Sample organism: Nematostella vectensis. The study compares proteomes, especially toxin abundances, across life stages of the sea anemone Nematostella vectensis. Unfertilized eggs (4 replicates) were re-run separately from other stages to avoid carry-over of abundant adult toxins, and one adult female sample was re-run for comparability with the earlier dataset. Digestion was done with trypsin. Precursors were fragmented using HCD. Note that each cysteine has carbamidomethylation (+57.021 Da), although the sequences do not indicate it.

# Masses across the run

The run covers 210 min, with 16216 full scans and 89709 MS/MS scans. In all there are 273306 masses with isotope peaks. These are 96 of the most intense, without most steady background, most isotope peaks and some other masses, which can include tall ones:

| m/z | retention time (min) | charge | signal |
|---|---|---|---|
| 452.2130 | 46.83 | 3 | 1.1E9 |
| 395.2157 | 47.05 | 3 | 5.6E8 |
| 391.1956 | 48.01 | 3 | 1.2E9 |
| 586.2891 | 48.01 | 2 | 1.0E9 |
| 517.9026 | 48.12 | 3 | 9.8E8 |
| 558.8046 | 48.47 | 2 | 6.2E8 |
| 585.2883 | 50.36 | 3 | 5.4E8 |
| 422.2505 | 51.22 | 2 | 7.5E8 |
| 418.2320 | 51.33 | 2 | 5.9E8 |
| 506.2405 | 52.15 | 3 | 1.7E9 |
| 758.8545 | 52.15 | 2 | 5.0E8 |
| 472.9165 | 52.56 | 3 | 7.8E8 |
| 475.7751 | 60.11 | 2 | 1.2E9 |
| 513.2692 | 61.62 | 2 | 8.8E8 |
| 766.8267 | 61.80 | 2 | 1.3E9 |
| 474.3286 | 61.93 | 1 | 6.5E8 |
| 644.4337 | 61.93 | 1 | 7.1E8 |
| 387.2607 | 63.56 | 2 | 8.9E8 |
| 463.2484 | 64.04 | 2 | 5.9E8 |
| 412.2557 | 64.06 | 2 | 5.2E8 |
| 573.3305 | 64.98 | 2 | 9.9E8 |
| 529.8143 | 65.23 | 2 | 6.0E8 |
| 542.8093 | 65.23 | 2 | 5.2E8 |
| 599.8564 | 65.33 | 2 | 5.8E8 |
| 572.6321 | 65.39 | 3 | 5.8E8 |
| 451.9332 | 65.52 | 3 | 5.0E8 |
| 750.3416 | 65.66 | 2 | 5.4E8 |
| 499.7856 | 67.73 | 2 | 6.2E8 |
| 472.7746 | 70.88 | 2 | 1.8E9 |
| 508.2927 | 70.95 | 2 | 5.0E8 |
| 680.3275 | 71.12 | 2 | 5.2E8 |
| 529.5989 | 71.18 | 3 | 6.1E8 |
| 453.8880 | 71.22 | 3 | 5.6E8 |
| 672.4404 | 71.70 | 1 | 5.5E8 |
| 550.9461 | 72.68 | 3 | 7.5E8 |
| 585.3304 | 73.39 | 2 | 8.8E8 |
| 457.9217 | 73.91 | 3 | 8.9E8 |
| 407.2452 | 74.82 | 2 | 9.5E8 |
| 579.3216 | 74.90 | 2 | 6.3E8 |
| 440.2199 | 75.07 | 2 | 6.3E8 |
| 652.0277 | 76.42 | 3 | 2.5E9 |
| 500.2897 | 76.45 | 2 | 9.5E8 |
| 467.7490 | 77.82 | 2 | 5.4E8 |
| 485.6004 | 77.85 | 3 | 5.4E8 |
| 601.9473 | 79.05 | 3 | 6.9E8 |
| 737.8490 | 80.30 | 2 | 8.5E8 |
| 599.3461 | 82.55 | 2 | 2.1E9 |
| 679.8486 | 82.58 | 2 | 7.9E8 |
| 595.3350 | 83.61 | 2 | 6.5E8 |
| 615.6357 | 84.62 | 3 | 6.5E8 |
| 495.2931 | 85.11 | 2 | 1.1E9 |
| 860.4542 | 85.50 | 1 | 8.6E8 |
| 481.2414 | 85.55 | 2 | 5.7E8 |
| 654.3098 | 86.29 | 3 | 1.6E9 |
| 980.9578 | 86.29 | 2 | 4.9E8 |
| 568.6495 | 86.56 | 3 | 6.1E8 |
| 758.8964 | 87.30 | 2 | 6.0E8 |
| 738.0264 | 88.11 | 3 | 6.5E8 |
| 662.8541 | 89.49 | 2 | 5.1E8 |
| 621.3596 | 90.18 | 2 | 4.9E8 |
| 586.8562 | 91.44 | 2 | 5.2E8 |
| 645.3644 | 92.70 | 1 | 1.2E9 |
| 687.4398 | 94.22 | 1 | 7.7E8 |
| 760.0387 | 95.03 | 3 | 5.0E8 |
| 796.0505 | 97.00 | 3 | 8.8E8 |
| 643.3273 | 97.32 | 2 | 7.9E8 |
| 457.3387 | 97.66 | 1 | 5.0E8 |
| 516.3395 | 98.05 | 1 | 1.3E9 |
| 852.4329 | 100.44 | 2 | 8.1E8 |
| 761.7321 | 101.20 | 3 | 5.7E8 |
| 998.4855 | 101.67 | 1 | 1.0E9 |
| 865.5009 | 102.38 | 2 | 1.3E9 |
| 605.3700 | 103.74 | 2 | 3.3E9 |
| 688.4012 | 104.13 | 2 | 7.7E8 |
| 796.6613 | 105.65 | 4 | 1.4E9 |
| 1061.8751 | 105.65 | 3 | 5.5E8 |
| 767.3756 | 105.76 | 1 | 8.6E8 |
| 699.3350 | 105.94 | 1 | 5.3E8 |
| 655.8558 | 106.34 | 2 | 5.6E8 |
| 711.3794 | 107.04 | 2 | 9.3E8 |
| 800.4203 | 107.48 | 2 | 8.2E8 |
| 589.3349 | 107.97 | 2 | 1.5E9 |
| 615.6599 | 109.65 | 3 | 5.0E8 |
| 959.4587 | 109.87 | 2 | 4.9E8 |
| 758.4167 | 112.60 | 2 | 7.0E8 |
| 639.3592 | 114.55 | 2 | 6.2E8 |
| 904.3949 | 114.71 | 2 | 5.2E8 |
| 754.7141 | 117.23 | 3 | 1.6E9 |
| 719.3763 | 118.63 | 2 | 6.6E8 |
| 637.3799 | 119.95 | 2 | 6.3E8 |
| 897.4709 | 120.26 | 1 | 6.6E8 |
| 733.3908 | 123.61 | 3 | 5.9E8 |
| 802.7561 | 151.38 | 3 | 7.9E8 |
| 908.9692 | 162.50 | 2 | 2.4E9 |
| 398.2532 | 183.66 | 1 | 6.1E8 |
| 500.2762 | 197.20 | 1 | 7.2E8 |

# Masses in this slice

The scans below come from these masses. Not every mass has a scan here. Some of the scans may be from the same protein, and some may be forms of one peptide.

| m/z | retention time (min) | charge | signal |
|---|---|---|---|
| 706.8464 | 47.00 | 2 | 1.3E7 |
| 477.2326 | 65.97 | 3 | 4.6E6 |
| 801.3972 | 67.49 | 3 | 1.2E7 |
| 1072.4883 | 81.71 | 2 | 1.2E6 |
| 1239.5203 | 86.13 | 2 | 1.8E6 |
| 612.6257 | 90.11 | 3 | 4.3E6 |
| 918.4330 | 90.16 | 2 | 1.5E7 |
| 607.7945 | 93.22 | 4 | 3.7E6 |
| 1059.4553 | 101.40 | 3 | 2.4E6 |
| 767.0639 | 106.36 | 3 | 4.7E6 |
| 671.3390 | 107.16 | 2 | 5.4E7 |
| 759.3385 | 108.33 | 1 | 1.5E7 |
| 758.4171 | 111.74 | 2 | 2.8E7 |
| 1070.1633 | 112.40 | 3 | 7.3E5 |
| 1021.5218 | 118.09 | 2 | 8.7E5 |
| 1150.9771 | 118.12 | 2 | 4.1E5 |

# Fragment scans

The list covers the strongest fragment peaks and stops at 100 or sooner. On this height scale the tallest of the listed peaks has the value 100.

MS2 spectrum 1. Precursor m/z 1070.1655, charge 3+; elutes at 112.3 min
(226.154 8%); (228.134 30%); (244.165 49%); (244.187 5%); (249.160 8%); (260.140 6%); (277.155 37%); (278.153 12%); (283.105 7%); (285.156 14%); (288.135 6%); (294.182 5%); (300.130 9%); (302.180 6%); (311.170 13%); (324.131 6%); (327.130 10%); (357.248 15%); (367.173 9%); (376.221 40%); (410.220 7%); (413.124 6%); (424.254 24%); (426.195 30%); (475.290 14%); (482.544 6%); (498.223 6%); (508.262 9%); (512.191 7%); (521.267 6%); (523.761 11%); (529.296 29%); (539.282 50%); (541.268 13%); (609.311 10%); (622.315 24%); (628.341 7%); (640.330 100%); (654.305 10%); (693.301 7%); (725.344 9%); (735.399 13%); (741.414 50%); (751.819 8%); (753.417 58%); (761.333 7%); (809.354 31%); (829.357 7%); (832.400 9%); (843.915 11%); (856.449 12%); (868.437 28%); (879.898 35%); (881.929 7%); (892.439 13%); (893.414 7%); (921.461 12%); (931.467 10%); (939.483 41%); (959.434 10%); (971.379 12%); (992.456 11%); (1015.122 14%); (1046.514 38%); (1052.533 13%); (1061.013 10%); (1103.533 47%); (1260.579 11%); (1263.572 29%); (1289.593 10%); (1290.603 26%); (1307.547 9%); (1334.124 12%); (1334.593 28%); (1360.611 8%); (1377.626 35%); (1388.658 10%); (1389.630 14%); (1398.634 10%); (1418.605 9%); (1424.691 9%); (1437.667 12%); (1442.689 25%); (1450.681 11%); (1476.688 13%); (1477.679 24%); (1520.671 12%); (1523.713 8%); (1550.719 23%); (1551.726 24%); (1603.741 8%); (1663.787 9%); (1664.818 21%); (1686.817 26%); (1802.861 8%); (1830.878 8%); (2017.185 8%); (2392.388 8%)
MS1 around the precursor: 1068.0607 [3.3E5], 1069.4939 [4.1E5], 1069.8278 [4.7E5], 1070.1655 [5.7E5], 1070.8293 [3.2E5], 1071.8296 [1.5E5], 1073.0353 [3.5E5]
Annotated peaks: y2 +MK = 278.15, y4 +MV = 508.26, y5 +T = 609.31, y7 +PW = 892.44, y9 +PG = 1046.51, y9++ = 523.76, y10 +G = 1103.53, y11 +C = 1263.57, y12 +N = 1377.63, y13 +V = 1476.69, y15 +PI = 1686.82, y15++ = 843.92, b2 +IN = 228.13, b3 +G = 285.16, b5 +QQ = 541.27, b13 = 1520.67, b14++ +P = 809.35, y8-H2O = 931.47, b9-NH3 = 992.46, b13-H2O++ = 751.82, b23-H2O++ = 1290.60, p++ = 1603.74, int. NGQ = 300.13, int. PIVN = 424.25, int. CHVD = 512.19, y13 isotope = 1477.68
Sequence: INGQQFSAYCHVDPIVNCGPGPWTMVMK selected as M+2
Probability: 0.99
Not ruled out: none found

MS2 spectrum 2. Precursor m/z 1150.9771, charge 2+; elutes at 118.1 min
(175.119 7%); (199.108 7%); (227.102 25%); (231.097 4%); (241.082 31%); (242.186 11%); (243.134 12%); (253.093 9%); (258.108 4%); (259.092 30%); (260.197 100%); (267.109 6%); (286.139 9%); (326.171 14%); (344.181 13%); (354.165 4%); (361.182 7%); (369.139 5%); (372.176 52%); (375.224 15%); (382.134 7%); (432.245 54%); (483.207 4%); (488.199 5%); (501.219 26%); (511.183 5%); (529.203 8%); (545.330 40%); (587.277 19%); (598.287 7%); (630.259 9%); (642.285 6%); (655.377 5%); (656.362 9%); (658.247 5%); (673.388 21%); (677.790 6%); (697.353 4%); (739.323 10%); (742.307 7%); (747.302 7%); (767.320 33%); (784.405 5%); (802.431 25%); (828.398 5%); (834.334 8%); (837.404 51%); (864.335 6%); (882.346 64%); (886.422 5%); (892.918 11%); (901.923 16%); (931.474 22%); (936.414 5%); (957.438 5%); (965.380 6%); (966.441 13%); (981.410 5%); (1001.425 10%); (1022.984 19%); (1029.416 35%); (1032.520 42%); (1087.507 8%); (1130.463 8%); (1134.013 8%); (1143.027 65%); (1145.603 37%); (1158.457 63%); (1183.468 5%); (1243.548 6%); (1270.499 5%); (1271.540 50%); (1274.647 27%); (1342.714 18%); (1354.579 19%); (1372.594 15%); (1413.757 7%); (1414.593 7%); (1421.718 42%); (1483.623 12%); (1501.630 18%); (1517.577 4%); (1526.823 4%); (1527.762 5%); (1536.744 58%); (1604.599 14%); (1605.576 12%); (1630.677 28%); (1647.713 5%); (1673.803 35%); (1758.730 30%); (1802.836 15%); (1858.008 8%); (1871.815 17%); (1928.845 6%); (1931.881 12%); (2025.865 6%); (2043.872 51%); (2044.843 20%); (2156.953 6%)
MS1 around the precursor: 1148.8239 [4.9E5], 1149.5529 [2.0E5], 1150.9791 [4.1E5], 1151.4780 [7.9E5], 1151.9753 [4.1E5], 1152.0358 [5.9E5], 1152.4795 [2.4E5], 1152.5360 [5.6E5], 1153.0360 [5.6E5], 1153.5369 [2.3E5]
Annotated peaks: y1 +R = 175.12, y3 +GE = 361.18, y5 +PE = 587.28, y6 +C = 747.30, y7 +S = 834.33, y8 +F = 981.41, y10 +SD = 1183.47, y11 +S = 1270.50, y13 +SC = 1517.58, y14 +S = 1604.60, y17++ +PEV = 965.38, b5 = 598.29, b6 +V = 697.35
Sequence: [-17.0265]-QIFPEVSSCSSDFSCPEGER
Probability: 0.90
Not ruled out: none found

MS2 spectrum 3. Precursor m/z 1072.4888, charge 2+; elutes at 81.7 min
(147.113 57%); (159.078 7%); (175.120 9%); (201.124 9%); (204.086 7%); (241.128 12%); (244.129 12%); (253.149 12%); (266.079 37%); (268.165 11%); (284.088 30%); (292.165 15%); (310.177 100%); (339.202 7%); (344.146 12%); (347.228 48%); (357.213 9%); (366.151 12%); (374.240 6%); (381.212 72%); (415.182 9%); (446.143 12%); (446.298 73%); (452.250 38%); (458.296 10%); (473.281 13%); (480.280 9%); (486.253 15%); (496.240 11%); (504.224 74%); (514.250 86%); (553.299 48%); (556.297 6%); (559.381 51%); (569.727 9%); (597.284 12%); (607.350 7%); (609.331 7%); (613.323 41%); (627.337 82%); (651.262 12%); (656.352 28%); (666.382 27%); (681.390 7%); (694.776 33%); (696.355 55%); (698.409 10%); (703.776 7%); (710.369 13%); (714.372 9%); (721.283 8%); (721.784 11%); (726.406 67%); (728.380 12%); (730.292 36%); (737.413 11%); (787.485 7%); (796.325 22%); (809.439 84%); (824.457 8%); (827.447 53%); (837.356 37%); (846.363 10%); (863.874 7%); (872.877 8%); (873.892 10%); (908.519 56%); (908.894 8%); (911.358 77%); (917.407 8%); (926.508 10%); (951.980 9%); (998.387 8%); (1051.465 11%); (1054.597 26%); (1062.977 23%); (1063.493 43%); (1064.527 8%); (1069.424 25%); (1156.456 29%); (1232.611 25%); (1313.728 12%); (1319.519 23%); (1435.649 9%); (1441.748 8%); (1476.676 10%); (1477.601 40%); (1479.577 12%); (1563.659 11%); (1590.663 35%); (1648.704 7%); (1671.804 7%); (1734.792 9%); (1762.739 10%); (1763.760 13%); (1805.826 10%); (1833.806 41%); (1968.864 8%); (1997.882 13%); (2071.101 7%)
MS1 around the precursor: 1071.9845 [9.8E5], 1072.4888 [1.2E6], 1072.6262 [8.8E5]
Annotated peaks: none
Sequence: unassigned

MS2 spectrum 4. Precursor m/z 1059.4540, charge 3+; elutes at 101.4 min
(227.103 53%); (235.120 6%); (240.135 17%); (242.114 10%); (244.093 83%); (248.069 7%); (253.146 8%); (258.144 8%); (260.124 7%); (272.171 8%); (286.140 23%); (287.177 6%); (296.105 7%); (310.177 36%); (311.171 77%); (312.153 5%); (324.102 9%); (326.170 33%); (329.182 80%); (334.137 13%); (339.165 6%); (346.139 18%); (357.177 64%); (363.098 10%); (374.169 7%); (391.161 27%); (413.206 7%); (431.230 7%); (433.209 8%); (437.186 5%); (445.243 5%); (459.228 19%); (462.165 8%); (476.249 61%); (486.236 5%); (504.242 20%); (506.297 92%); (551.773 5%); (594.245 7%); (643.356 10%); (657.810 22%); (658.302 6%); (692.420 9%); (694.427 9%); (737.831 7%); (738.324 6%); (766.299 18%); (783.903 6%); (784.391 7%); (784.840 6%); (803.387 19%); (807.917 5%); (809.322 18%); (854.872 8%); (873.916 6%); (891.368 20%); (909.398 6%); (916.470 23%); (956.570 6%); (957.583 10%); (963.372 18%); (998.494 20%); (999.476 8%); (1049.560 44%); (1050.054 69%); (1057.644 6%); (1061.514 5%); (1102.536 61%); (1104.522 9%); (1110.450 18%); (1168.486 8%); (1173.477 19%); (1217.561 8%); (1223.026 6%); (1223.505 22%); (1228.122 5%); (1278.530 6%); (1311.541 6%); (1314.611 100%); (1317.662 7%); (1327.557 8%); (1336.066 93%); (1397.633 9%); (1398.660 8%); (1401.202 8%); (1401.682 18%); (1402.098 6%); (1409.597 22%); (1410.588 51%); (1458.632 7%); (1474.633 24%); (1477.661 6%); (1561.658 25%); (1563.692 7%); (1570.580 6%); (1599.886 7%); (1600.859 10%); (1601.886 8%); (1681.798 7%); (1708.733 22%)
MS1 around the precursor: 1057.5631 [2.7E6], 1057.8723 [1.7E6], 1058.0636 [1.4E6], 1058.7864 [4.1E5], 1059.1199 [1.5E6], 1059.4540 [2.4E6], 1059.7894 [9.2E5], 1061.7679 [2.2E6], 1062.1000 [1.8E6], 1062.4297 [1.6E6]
Annotated peaks: y2 +YK = 310.18, y4 +PV = 506.30, y5 +H = 643.36, y6 +C = 803.39, y7 +L = 916.47, y9 +GE = 1102.54, y9++ = 551.77, y10 +D = 1217.56, y11 +P = 1314.61, y11++ = 657.81, y12 +C = 1474.63, y12++ = 737.83, y13 +S = 1561.66, y14 +F = 1708.73, y14++ = 854.87, y20++ = 1173.48, y21++ +V = 1223.03, y23++ +PE = 1336.07, y24++ +F = 1409.60, b3 +ADG = 244.09, b4 +I = 357.18, b5 +F = 504.24, y22-H2O++ = 1278.53, y23-NH3++ = 1327.56, b4-H2O = 339.17, b5-H2O = 486.24, b10-H2O = 999.48, a4 = 329.18, a5 = 476.25, int. PE = 227.10, int. HP = 235.12, int. CS = 248.07, int. DGI = 286.14, int. PEV = 326.17, int. FPE = 374.17, int. PEVS = 413.21, int. DGIF = 433.21
Sequence: ADGIFPEVSTCSSDFSCPDGELCHPVYK selected as M+2
Probability: 0.99
Not ruled out: none found

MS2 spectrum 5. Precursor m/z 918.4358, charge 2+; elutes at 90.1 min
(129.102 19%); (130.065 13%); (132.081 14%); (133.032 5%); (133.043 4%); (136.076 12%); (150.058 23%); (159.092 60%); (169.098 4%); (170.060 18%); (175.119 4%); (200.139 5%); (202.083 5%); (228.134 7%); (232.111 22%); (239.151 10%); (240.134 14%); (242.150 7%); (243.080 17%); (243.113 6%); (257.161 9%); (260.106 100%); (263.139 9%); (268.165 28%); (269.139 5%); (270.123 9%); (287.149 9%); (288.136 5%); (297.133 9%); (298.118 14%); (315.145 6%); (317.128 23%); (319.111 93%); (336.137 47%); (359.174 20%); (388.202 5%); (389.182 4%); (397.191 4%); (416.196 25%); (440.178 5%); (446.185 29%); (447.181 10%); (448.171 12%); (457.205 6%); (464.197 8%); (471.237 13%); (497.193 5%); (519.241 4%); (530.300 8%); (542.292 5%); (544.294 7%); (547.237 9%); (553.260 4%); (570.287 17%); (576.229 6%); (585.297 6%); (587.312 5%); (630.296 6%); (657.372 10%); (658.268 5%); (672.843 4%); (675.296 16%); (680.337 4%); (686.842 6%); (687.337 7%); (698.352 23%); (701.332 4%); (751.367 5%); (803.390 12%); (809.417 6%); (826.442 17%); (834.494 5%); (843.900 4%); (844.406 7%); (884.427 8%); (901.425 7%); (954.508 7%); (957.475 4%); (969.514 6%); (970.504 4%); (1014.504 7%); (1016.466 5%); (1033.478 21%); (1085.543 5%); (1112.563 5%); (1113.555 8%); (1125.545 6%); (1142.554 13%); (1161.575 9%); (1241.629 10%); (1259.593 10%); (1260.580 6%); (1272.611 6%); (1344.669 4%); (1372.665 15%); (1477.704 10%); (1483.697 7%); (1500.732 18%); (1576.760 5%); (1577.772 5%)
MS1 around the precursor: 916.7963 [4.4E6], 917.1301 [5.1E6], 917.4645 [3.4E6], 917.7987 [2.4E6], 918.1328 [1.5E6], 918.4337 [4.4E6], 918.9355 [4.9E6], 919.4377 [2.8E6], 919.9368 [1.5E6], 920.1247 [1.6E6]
Annotated peaks: y1 +M = 150.06, y2 +W = 336.14, y3 +Q = 464.20, y9 = 1033.48, y10 +K = 1161.58, y13 +GMQ = 1477.70, y14 +V = 1576.76, b2 +VC = 260.11, b3 +V = 359.17, b4 +G = 416.20, b5 +M = 547.24, b6 +Q = 675.30, b7 +K = 803.39, b9 +PG = 957.48, b12 +TSN = 1259.59, b12++ = 630.30, b13 +I = 1372.67, b13++ = 686.84, b14 +Q = 1500.73, b15++ +W = 843.90, y3-H2O = 446.19, y11-NH3 = 1272.61, b6-NH3 = 658.27, b14-NH3 = 1483.70, a2 = 232.11, a4 = 388.20, a5 = 519.24, a13 = 1344.67, int. VGM = 288.14, int. CVG = 317.13, int. CVGM = 448.17, int. PGTSN = 457.21, int. PGTSNI = 570.29, Imm-C(cam) = 133.04, Imm-W = 159.09, b15++ isotope = 844.41, y14 isotope = 1577.77
Sequence: VCVGMQKPGTSNIQWM
Probability: 0.99
Not ruled out: none found

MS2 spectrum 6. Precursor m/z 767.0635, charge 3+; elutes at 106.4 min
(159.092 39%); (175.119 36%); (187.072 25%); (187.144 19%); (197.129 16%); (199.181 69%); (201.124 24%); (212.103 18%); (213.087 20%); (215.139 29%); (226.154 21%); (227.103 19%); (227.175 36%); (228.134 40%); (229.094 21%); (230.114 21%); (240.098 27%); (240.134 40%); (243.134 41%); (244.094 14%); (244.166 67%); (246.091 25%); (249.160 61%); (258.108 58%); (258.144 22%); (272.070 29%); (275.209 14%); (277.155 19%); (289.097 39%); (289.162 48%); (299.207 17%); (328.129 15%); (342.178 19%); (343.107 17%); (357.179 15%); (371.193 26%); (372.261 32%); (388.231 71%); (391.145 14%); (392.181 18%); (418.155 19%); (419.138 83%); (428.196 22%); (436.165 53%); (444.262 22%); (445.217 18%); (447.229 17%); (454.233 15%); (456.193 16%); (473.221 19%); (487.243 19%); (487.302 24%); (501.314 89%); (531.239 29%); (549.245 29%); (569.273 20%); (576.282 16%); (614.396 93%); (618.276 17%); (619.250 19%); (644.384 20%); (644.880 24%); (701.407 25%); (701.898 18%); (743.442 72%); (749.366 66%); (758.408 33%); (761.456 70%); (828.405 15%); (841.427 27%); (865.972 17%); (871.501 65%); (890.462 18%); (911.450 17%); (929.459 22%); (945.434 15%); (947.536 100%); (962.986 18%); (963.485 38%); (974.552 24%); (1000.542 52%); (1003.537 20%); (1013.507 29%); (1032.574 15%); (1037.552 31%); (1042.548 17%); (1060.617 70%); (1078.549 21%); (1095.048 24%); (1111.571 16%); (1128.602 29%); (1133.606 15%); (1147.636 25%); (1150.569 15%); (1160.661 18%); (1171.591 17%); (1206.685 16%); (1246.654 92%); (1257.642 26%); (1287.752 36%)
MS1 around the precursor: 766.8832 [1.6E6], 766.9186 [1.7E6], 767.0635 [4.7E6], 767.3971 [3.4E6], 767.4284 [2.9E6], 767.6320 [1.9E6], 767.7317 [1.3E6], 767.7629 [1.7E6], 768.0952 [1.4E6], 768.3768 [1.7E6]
Annotated peaks: y1 +R = 175.12, y2 +N = 289.16, y3 +V = 388.23, y4 +L = 501.31, y5 +L = 614.40, y6 +E = 743.44, y7 +Q = 871.50, y8 +E = 1000.54, y9 +Q = 1128.60, y10 +E = 1257.64, b2 +EK = 258.14, b7 = 828.41, b8 +T = 929.46, b9 +L = 1042.55, b10 +E = 1171.59, y9-NH3 = 1111.57, y16-H2O++ = 962.99, y16-NH3++ = 963.49, b2-H2O = 240.13, b4-H2O = 454.23, b8-H2O = 911.45, int. LEN = 357.18, int. LEQ = 371.19
Sequence: EKVDLENTLEQEQELLVNR
Probability: 0.99
Not ruled out: none found

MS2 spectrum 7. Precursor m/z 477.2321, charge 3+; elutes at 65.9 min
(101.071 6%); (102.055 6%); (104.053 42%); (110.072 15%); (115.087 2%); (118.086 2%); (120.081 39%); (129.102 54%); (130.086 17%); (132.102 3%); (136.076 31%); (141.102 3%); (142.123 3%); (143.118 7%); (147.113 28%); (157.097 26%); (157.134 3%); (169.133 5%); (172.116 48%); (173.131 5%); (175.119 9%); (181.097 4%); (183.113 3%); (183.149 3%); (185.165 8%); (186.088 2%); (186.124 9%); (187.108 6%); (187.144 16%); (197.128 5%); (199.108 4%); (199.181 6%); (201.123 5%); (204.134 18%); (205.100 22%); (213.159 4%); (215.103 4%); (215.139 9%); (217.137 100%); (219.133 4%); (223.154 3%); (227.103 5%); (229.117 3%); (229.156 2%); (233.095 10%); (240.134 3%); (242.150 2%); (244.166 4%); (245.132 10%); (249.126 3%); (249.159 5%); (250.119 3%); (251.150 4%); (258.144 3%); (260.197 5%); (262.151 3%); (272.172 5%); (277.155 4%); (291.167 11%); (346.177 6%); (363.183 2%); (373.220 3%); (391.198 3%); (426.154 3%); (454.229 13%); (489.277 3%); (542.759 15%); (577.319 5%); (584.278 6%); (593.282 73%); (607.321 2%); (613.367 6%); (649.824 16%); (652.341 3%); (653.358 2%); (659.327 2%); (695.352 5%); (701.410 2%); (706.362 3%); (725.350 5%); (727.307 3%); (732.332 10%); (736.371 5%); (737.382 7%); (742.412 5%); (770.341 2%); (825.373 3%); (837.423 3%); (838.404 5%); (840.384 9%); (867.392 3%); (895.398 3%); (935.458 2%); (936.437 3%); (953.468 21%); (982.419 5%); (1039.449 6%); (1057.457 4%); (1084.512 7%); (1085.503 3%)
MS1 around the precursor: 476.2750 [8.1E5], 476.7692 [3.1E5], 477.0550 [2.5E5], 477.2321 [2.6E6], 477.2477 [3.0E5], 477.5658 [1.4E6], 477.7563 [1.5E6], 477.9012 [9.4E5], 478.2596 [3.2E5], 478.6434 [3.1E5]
Annotated peaks: none
Sequence: unidentified

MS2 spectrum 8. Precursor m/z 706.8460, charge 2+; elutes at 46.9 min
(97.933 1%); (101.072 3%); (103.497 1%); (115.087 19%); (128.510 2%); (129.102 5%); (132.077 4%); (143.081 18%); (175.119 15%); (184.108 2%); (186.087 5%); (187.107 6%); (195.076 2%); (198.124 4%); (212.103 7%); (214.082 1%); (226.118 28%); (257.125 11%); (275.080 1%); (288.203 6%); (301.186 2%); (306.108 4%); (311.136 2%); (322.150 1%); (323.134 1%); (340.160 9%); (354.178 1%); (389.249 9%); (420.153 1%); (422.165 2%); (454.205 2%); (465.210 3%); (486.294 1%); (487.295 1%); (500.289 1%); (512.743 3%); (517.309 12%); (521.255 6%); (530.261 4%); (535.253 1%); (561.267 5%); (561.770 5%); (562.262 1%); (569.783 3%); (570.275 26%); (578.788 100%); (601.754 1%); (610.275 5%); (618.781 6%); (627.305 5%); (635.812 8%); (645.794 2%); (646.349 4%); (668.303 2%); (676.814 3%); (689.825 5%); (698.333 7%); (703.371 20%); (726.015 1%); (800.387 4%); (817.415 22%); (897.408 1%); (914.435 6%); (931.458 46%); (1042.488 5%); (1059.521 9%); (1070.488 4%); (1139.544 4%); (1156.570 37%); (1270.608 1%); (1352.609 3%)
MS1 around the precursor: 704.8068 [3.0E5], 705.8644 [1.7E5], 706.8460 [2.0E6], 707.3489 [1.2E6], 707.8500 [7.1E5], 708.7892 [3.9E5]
Annotated peaks: y1 +R = 175.12, y2 +L = 288.20, y3 +T = 389.25, y4 +Q = 517.31, y5 +E = 646.35, y6 +G = 703.37, y7 +N = 817.42, y8 +N = 931.46, y9 +Q = 1059.52, y9++ = 530.26, y10 +P = 1156.57, y10++ = 578.79, y11 +N = 1270.61, y11++ = 635.81, b2 +AA = 143.08, b3 +N = 257.13, b4 +P = 354.18, y7-NH3 = 800.39, y8-NH3 = 914.44, y9-NH3 = 1042.49, y9-H2O++ = 521.26, y10-NH3 = 1139.54, y10-H2O++ = 569.78, y10-NH3++ = 570.28, b5-NH3 = 465.21, a2 = 115.09, p-NH3++ = 698.33, int. NP-CO = 184.11, int. AN = 186.09, int. PQ-CO = 198.12, int. NP = 212.10, int. PQ = 226.12, int. NPQ = 340.16, int. NPQN = 454.21, Imm-Q = 101.07
Sequence: AANPQNNGEQTLR
Probability: 0.99
Not ruled out: none found

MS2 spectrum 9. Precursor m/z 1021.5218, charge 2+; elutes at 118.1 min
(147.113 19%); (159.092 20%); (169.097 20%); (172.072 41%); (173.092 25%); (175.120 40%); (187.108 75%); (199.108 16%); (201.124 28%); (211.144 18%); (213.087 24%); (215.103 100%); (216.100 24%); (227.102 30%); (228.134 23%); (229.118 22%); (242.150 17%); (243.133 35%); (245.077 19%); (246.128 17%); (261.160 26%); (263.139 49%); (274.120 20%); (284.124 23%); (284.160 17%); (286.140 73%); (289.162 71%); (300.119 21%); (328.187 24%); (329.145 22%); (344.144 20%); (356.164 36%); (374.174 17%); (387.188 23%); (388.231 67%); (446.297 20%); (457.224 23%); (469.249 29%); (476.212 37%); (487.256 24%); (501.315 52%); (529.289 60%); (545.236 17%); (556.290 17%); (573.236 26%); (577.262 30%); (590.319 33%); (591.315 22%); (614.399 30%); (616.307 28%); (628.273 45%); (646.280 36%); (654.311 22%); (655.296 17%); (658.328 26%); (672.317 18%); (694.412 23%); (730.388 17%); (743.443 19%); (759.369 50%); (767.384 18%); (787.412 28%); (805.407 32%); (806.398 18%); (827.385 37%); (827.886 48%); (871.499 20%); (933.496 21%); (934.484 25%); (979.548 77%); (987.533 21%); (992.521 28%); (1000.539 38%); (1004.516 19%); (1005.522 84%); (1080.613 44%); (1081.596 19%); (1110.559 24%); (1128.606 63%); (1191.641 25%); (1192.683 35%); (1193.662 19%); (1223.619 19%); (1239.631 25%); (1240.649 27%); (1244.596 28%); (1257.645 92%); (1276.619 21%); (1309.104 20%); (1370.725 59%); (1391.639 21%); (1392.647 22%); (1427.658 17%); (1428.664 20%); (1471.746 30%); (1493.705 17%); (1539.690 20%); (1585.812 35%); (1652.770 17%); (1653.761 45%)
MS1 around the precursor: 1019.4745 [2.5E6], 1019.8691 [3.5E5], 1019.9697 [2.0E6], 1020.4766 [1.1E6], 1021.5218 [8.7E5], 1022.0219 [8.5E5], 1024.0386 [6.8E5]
Against scan 6, this peptide measures about 257.14 Da lighter. Recurring here: that scan's y3, y4, y5, y6, y7, y8, y9 and y10. Moved by the same mass: that scan's b8 to 672.32 (b6 here).
Annotated peaks: y1 +R = 175.12, y2 +N = 289.16, y3 +V = 388.23, y4 +L = 501.32, y5 +L = 614.40, y6 +E = 743.44, y7 +Q = 871.50, y8 +E = 1000.54, y9 +Q = 1128.61, y10 +E = 1257.65, y11 +L = 1370.73, y13 +NT = 1585.81, b2 +VD = 215.10, b3 +L = 328.19, b4 +E = 457.22, b6 +NT = 672.32, b12 = 1428.66, y9-NH3++ = 556.29, y10-H2O = 1239.63, b6-H2O = 654.31, b6-NH3 = 655.30, b7-H2O = 767.38, a2 = 187.11
Sequence: VDLENTLEQEQELLVNR
Probability: 0.99
Not ruled out: none found

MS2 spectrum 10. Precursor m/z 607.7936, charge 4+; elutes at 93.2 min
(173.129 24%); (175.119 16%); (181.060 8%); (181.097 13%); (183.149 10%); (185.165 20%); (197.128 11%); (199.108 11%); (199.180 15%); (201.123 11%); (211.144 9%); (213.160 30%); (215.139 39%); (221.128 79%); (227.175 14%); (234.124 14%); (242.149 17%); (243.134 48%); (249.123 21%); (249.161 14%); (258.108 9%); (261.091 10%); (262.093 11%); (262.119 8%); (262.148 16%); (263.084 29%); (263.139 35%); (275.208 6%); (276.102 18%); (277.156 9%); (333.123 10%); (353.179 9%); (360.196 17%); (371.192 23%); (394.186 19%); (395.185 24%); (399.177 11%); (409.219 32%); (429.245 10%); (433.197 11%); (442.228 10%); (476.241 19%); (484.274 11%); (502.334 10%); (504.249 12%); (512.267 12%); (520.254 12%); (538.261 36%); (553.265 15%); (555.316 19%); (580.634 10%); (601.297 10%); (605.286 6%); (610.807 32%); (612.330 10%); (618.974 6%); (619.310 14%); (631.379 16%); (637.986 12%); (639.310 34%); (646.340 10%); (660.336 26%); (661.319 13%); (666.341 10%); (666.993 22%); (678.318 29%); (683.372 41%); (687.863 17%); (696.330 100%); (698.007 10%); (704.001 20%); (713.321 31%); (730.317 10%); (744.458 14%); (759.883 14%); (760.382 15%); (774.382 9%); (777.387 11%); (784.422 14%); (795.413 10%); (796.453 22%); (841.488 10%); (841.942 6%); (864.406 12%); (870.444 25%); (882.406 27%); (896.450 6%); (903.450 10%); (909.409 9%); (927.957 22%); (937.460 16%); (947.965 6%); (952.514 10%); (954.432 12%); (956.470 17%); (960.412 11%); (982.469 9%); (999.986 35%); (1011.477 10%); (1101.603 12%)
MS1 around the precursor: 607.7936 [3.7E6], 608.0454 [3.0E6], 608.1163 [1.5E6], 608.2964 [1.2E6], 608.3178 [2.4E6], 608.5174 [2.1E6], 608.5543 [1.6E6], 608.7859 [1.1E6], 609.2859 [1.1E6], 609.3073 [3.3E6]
Annotated peaks: y1 +R = 175.12, y2 +S = 262.15, y3 +F = 409.22, y4 +E = 538.26, y5 +T = 639.31, y6 +G = 696.33, y7 +W = 882.41, y16++ = 982.47, b2 +TF = 249.12, b6 = 730.32, b8 +ET = 960.41, b10++ +KL = 601.30, y4-H2O = 520.25, y6-H2O = 678.32, y7-H2O = 864.41, y7-NH3++ = 433.20, y8-H2O = 1011.48, y10-H2O++ = 605.29, a2 = 221.13
Sequence: TFTDHQETKLPTFWGTEFSR
Probability: 0.99
Not ruled out: none found

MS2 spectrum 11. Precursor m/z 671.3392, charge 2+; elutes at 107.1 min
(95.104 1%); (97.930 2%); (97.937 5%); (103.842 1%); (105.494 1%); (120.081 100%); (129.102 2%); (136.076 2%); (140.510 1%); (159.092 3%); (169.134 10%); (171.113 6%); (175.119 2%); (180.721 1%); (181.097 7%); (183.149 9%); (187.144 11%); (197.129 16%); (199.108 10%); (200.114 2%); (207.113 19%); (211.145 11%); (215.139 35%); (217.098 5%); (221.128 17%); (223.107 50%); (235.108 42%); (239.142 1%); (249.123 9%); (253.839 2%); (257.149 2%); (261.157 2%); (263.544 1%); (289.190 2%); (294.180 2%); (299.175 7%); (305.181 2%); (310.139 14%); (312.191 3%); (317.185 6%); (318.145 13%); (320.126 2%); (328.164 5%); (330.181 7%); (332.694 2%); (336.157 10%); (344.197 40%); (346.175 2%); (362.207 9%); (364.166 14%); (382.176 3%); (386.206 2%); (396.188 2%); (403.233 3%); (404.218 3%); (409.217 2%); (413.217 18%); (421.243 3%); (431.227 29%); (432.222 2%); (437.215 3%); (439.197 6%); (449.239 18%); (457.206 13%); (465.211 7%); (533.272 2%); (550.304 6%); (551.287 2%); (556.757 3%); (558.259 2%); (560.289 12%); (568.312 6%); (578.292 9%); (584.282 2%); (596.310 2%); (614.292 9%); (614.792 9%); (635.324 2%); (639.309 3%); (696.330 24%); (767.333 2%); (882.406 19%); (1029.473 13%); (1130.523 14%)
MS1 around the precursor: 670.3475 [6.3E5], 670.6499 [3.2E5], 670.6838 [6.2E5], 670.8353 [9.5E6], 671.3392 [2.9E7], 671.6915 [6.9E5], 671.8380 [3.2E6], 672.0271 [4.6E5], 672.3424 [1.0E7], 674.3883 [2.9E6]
Annotated peaks: y1 +R = 175.12, y3 +FS = 409.22, y5 +TE = 639.31, y6 +G = 696.33, y7 +W = 882.41, y8 +F = 1029.47, y9 +T = 1130.52, y10++ +P = 614.29, b2 +LP = 211.15, b3 +T = 312.19, y9-H2O++ = 556.76, b3-H2O = 294.18, a2 = 183.15, int. PTF-H2O = 328.16, int. PTF = 346.18, Imm-F = 120.08, Imm-W = 159.09, y10++ isotope = 614.79
Sequence: LPTFWGTEFSR selected as M+1
Probability: 0.99
Not ruled out: none found

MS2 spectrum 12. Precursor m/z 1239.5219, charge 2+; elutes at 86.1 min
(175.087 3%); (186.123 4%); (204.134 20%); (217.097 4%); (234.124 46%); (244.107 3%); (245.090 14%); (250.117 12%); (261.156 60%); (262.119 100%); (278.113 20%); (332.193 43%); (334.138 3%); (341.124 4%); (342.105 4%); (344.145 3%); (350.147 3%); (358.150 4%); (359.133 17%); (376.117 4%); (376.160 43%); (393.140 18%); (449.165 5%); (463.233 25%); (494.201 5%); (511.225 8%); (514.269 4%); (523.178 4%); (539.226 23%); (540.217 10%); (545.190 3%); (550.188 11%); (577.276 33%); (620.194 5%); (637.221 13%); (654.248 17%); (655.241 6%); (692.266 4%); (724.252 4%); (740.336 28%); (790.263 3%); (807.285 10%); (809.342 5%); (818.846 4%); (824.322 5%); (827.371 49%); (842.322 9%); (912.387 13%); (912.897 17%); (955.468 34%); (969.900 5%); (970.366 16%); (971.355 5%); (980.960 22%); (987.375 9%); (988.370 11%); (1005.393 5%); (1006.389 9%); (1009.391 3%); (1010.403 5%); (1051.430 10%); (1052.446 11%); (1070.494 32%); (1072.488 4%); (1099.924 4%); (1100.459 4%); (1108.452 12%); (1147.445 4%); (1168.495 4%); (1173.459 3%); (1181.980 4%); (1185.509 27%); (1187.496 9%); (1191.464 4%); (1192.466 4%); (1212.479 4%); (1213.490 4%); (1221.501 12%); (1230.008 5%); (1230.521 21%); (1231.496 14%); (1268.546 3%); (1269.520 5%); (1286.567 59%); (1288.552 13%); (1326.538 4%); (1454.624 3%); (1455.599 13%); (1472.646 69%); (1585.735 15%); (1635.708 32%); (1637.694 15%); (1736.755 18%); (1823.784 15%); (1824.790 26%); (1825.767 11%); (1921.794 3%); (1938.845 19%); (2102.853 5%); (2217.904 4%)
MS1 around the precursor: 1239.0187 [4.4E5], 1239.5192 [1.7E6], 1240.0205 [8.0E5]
Annotated peaks: y2 +GK = 204.13, y3 +G = 261.16, y4 +A = 332.19, y5 +M = 463.23, y6 +N = 577.28, y7 +Y = 740.34, y8 +S = 827.37, y9 +K = 955.47, y10 +D = 1070.49, y11 +D = 1185.51, y12 +T = 1286.57, y13 +W = 1472.65, y14 +Y = 1635.71, y15 +T = 1736.76, y16 +S = 1823.78, y16++ = 912.39, y17 +D = 1938.85, y17++ = 969.90, y18++ +Y = 1051.43, y19++ +N = 1108.45, y20++ +F = 1181.98, b2 +NF = 262.12, b3 +N = 376.16, b4 +Y = 539.23, b5 +D = 654.25, b7 +ST = 842.32, b8 +Y = 1005.39, b9 +W = 1191.46, y2-H2O = 186.12, y11-NH3 = 1168.50, y12-H2O = 1268.55, y12-NH3 = 1269.52, y13-H2O = 1454.62, y13-NH3 = 1455.60, y14-H2O++ = 809.34, y17-NH3 = 1921.79, b2-H2O = 244.11, b2-NH3 = 245.09, b3-H2O = 358.15, b3-NH3 = 359.13, b5-NH3 = 637.22, b6-NH3 = 724.25, b7-H2O = 824.32, b8-H2O = 987.38, b8-NH3 = 988.37, b9-H2O = 1173.46, b18-H2O++ = 1099.92, a2 = 234.12, a4 = 511.23, p-H2O++ = 1230.01, p-NH3++ = 1230.52, int. NY-CO = 250.12, int. NY = 278.11, int. YW = 350.15, int. NYD = 393.14, b8 isotope = 1006.39, b9 isotope = 1192.47, y16 isotope = 1824.79
Sequence: NFNYDSTYWTDDKSYNMAGGK selected as M+1
Probability: 0.99
Not ruled out: none found

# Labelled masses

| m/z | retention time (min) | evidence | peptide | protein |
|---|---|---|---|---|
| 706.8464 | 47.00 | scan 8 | AANPQNNGEQTLR | Uncharacterized protein (A7RPG7) |
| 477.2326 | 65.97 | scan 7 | not assigned | - |
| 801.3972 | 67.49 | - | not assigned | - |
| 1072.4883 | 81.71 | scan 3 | not assigned | - |
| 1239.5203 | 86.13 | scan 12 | NFNYDSTYWTDDKSYNMAGGK selected as M+1 | Uncharacterized protein (A7RPG7) |
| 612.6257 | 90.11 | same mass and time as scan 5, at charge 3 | VCVGMQKPGTSNIQWM | Uncharacterized protein (A7RPG7) |
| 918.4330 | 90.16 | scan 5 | VCVGMQKPGTSNIQWM | Uncharacterized protein (A7RPG7) |
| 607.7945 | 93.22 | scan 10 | TFTDHQETKLPTFWGTEFSR | Uncharacterized protein (A7RPG7) |
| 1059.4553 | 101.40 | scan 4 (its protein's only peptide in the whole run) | ADGIFPEVSTCSSDFSCPDGELCHPVYK selected as M+2 | Uncharacterized protein (A7RT60) (rests on one peptide) |
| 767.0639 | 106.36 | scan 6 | EKVDLENTLEQEQELLVNR | Coiled-coil domain-containing protein 6 (A7T5K8) |
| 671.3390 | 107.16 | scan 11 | LPTFWGTEFSR selected as M+1 | Uncharacterized protein (A7RPG7) |
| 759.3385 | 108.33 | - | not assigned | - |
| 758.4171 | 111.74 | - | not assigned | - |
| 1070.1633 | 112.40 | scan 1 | INGQQFSAYCHVDPIVNCGPGPWTMVMK selected as M+2 | Uncharacterized protein (A7RPG7) |
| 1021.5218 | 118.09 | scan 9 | VDLENTLEQEQELLVNR | Coiled-coil domain-containing protein 6 (A7T5K8) |
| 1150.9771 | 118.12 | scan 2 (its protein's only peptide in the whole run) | [-17.0265]-QIFPEVSSCSSDFSCPEGER | Uncharacterized protein (A7RT60) (rests on one peptide) |

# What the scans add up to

- Scans 1, 5, 8, 10, 11 and 12: 6 peptides of Uncharacterized protein (NEMVEDRAFT_v1g239775, A7RPG7). These scans cover residues 32-72 and 79-135 of its 260 residues.
- Scans 2 and 4: 2 peptides of Uncharacterized protein (NEMVEDRAFT_v1g240491, A7RT60). These scans cover residues 28-55 and 65-84 of its 274 residues.
- Scans 6 and 9: 2 peptides of Coiled-coil domain-containing protein 6 (NEMVEDRAFT_v1g248753, A7T5K8). These scans cover residues 225-243 of its 324 residues.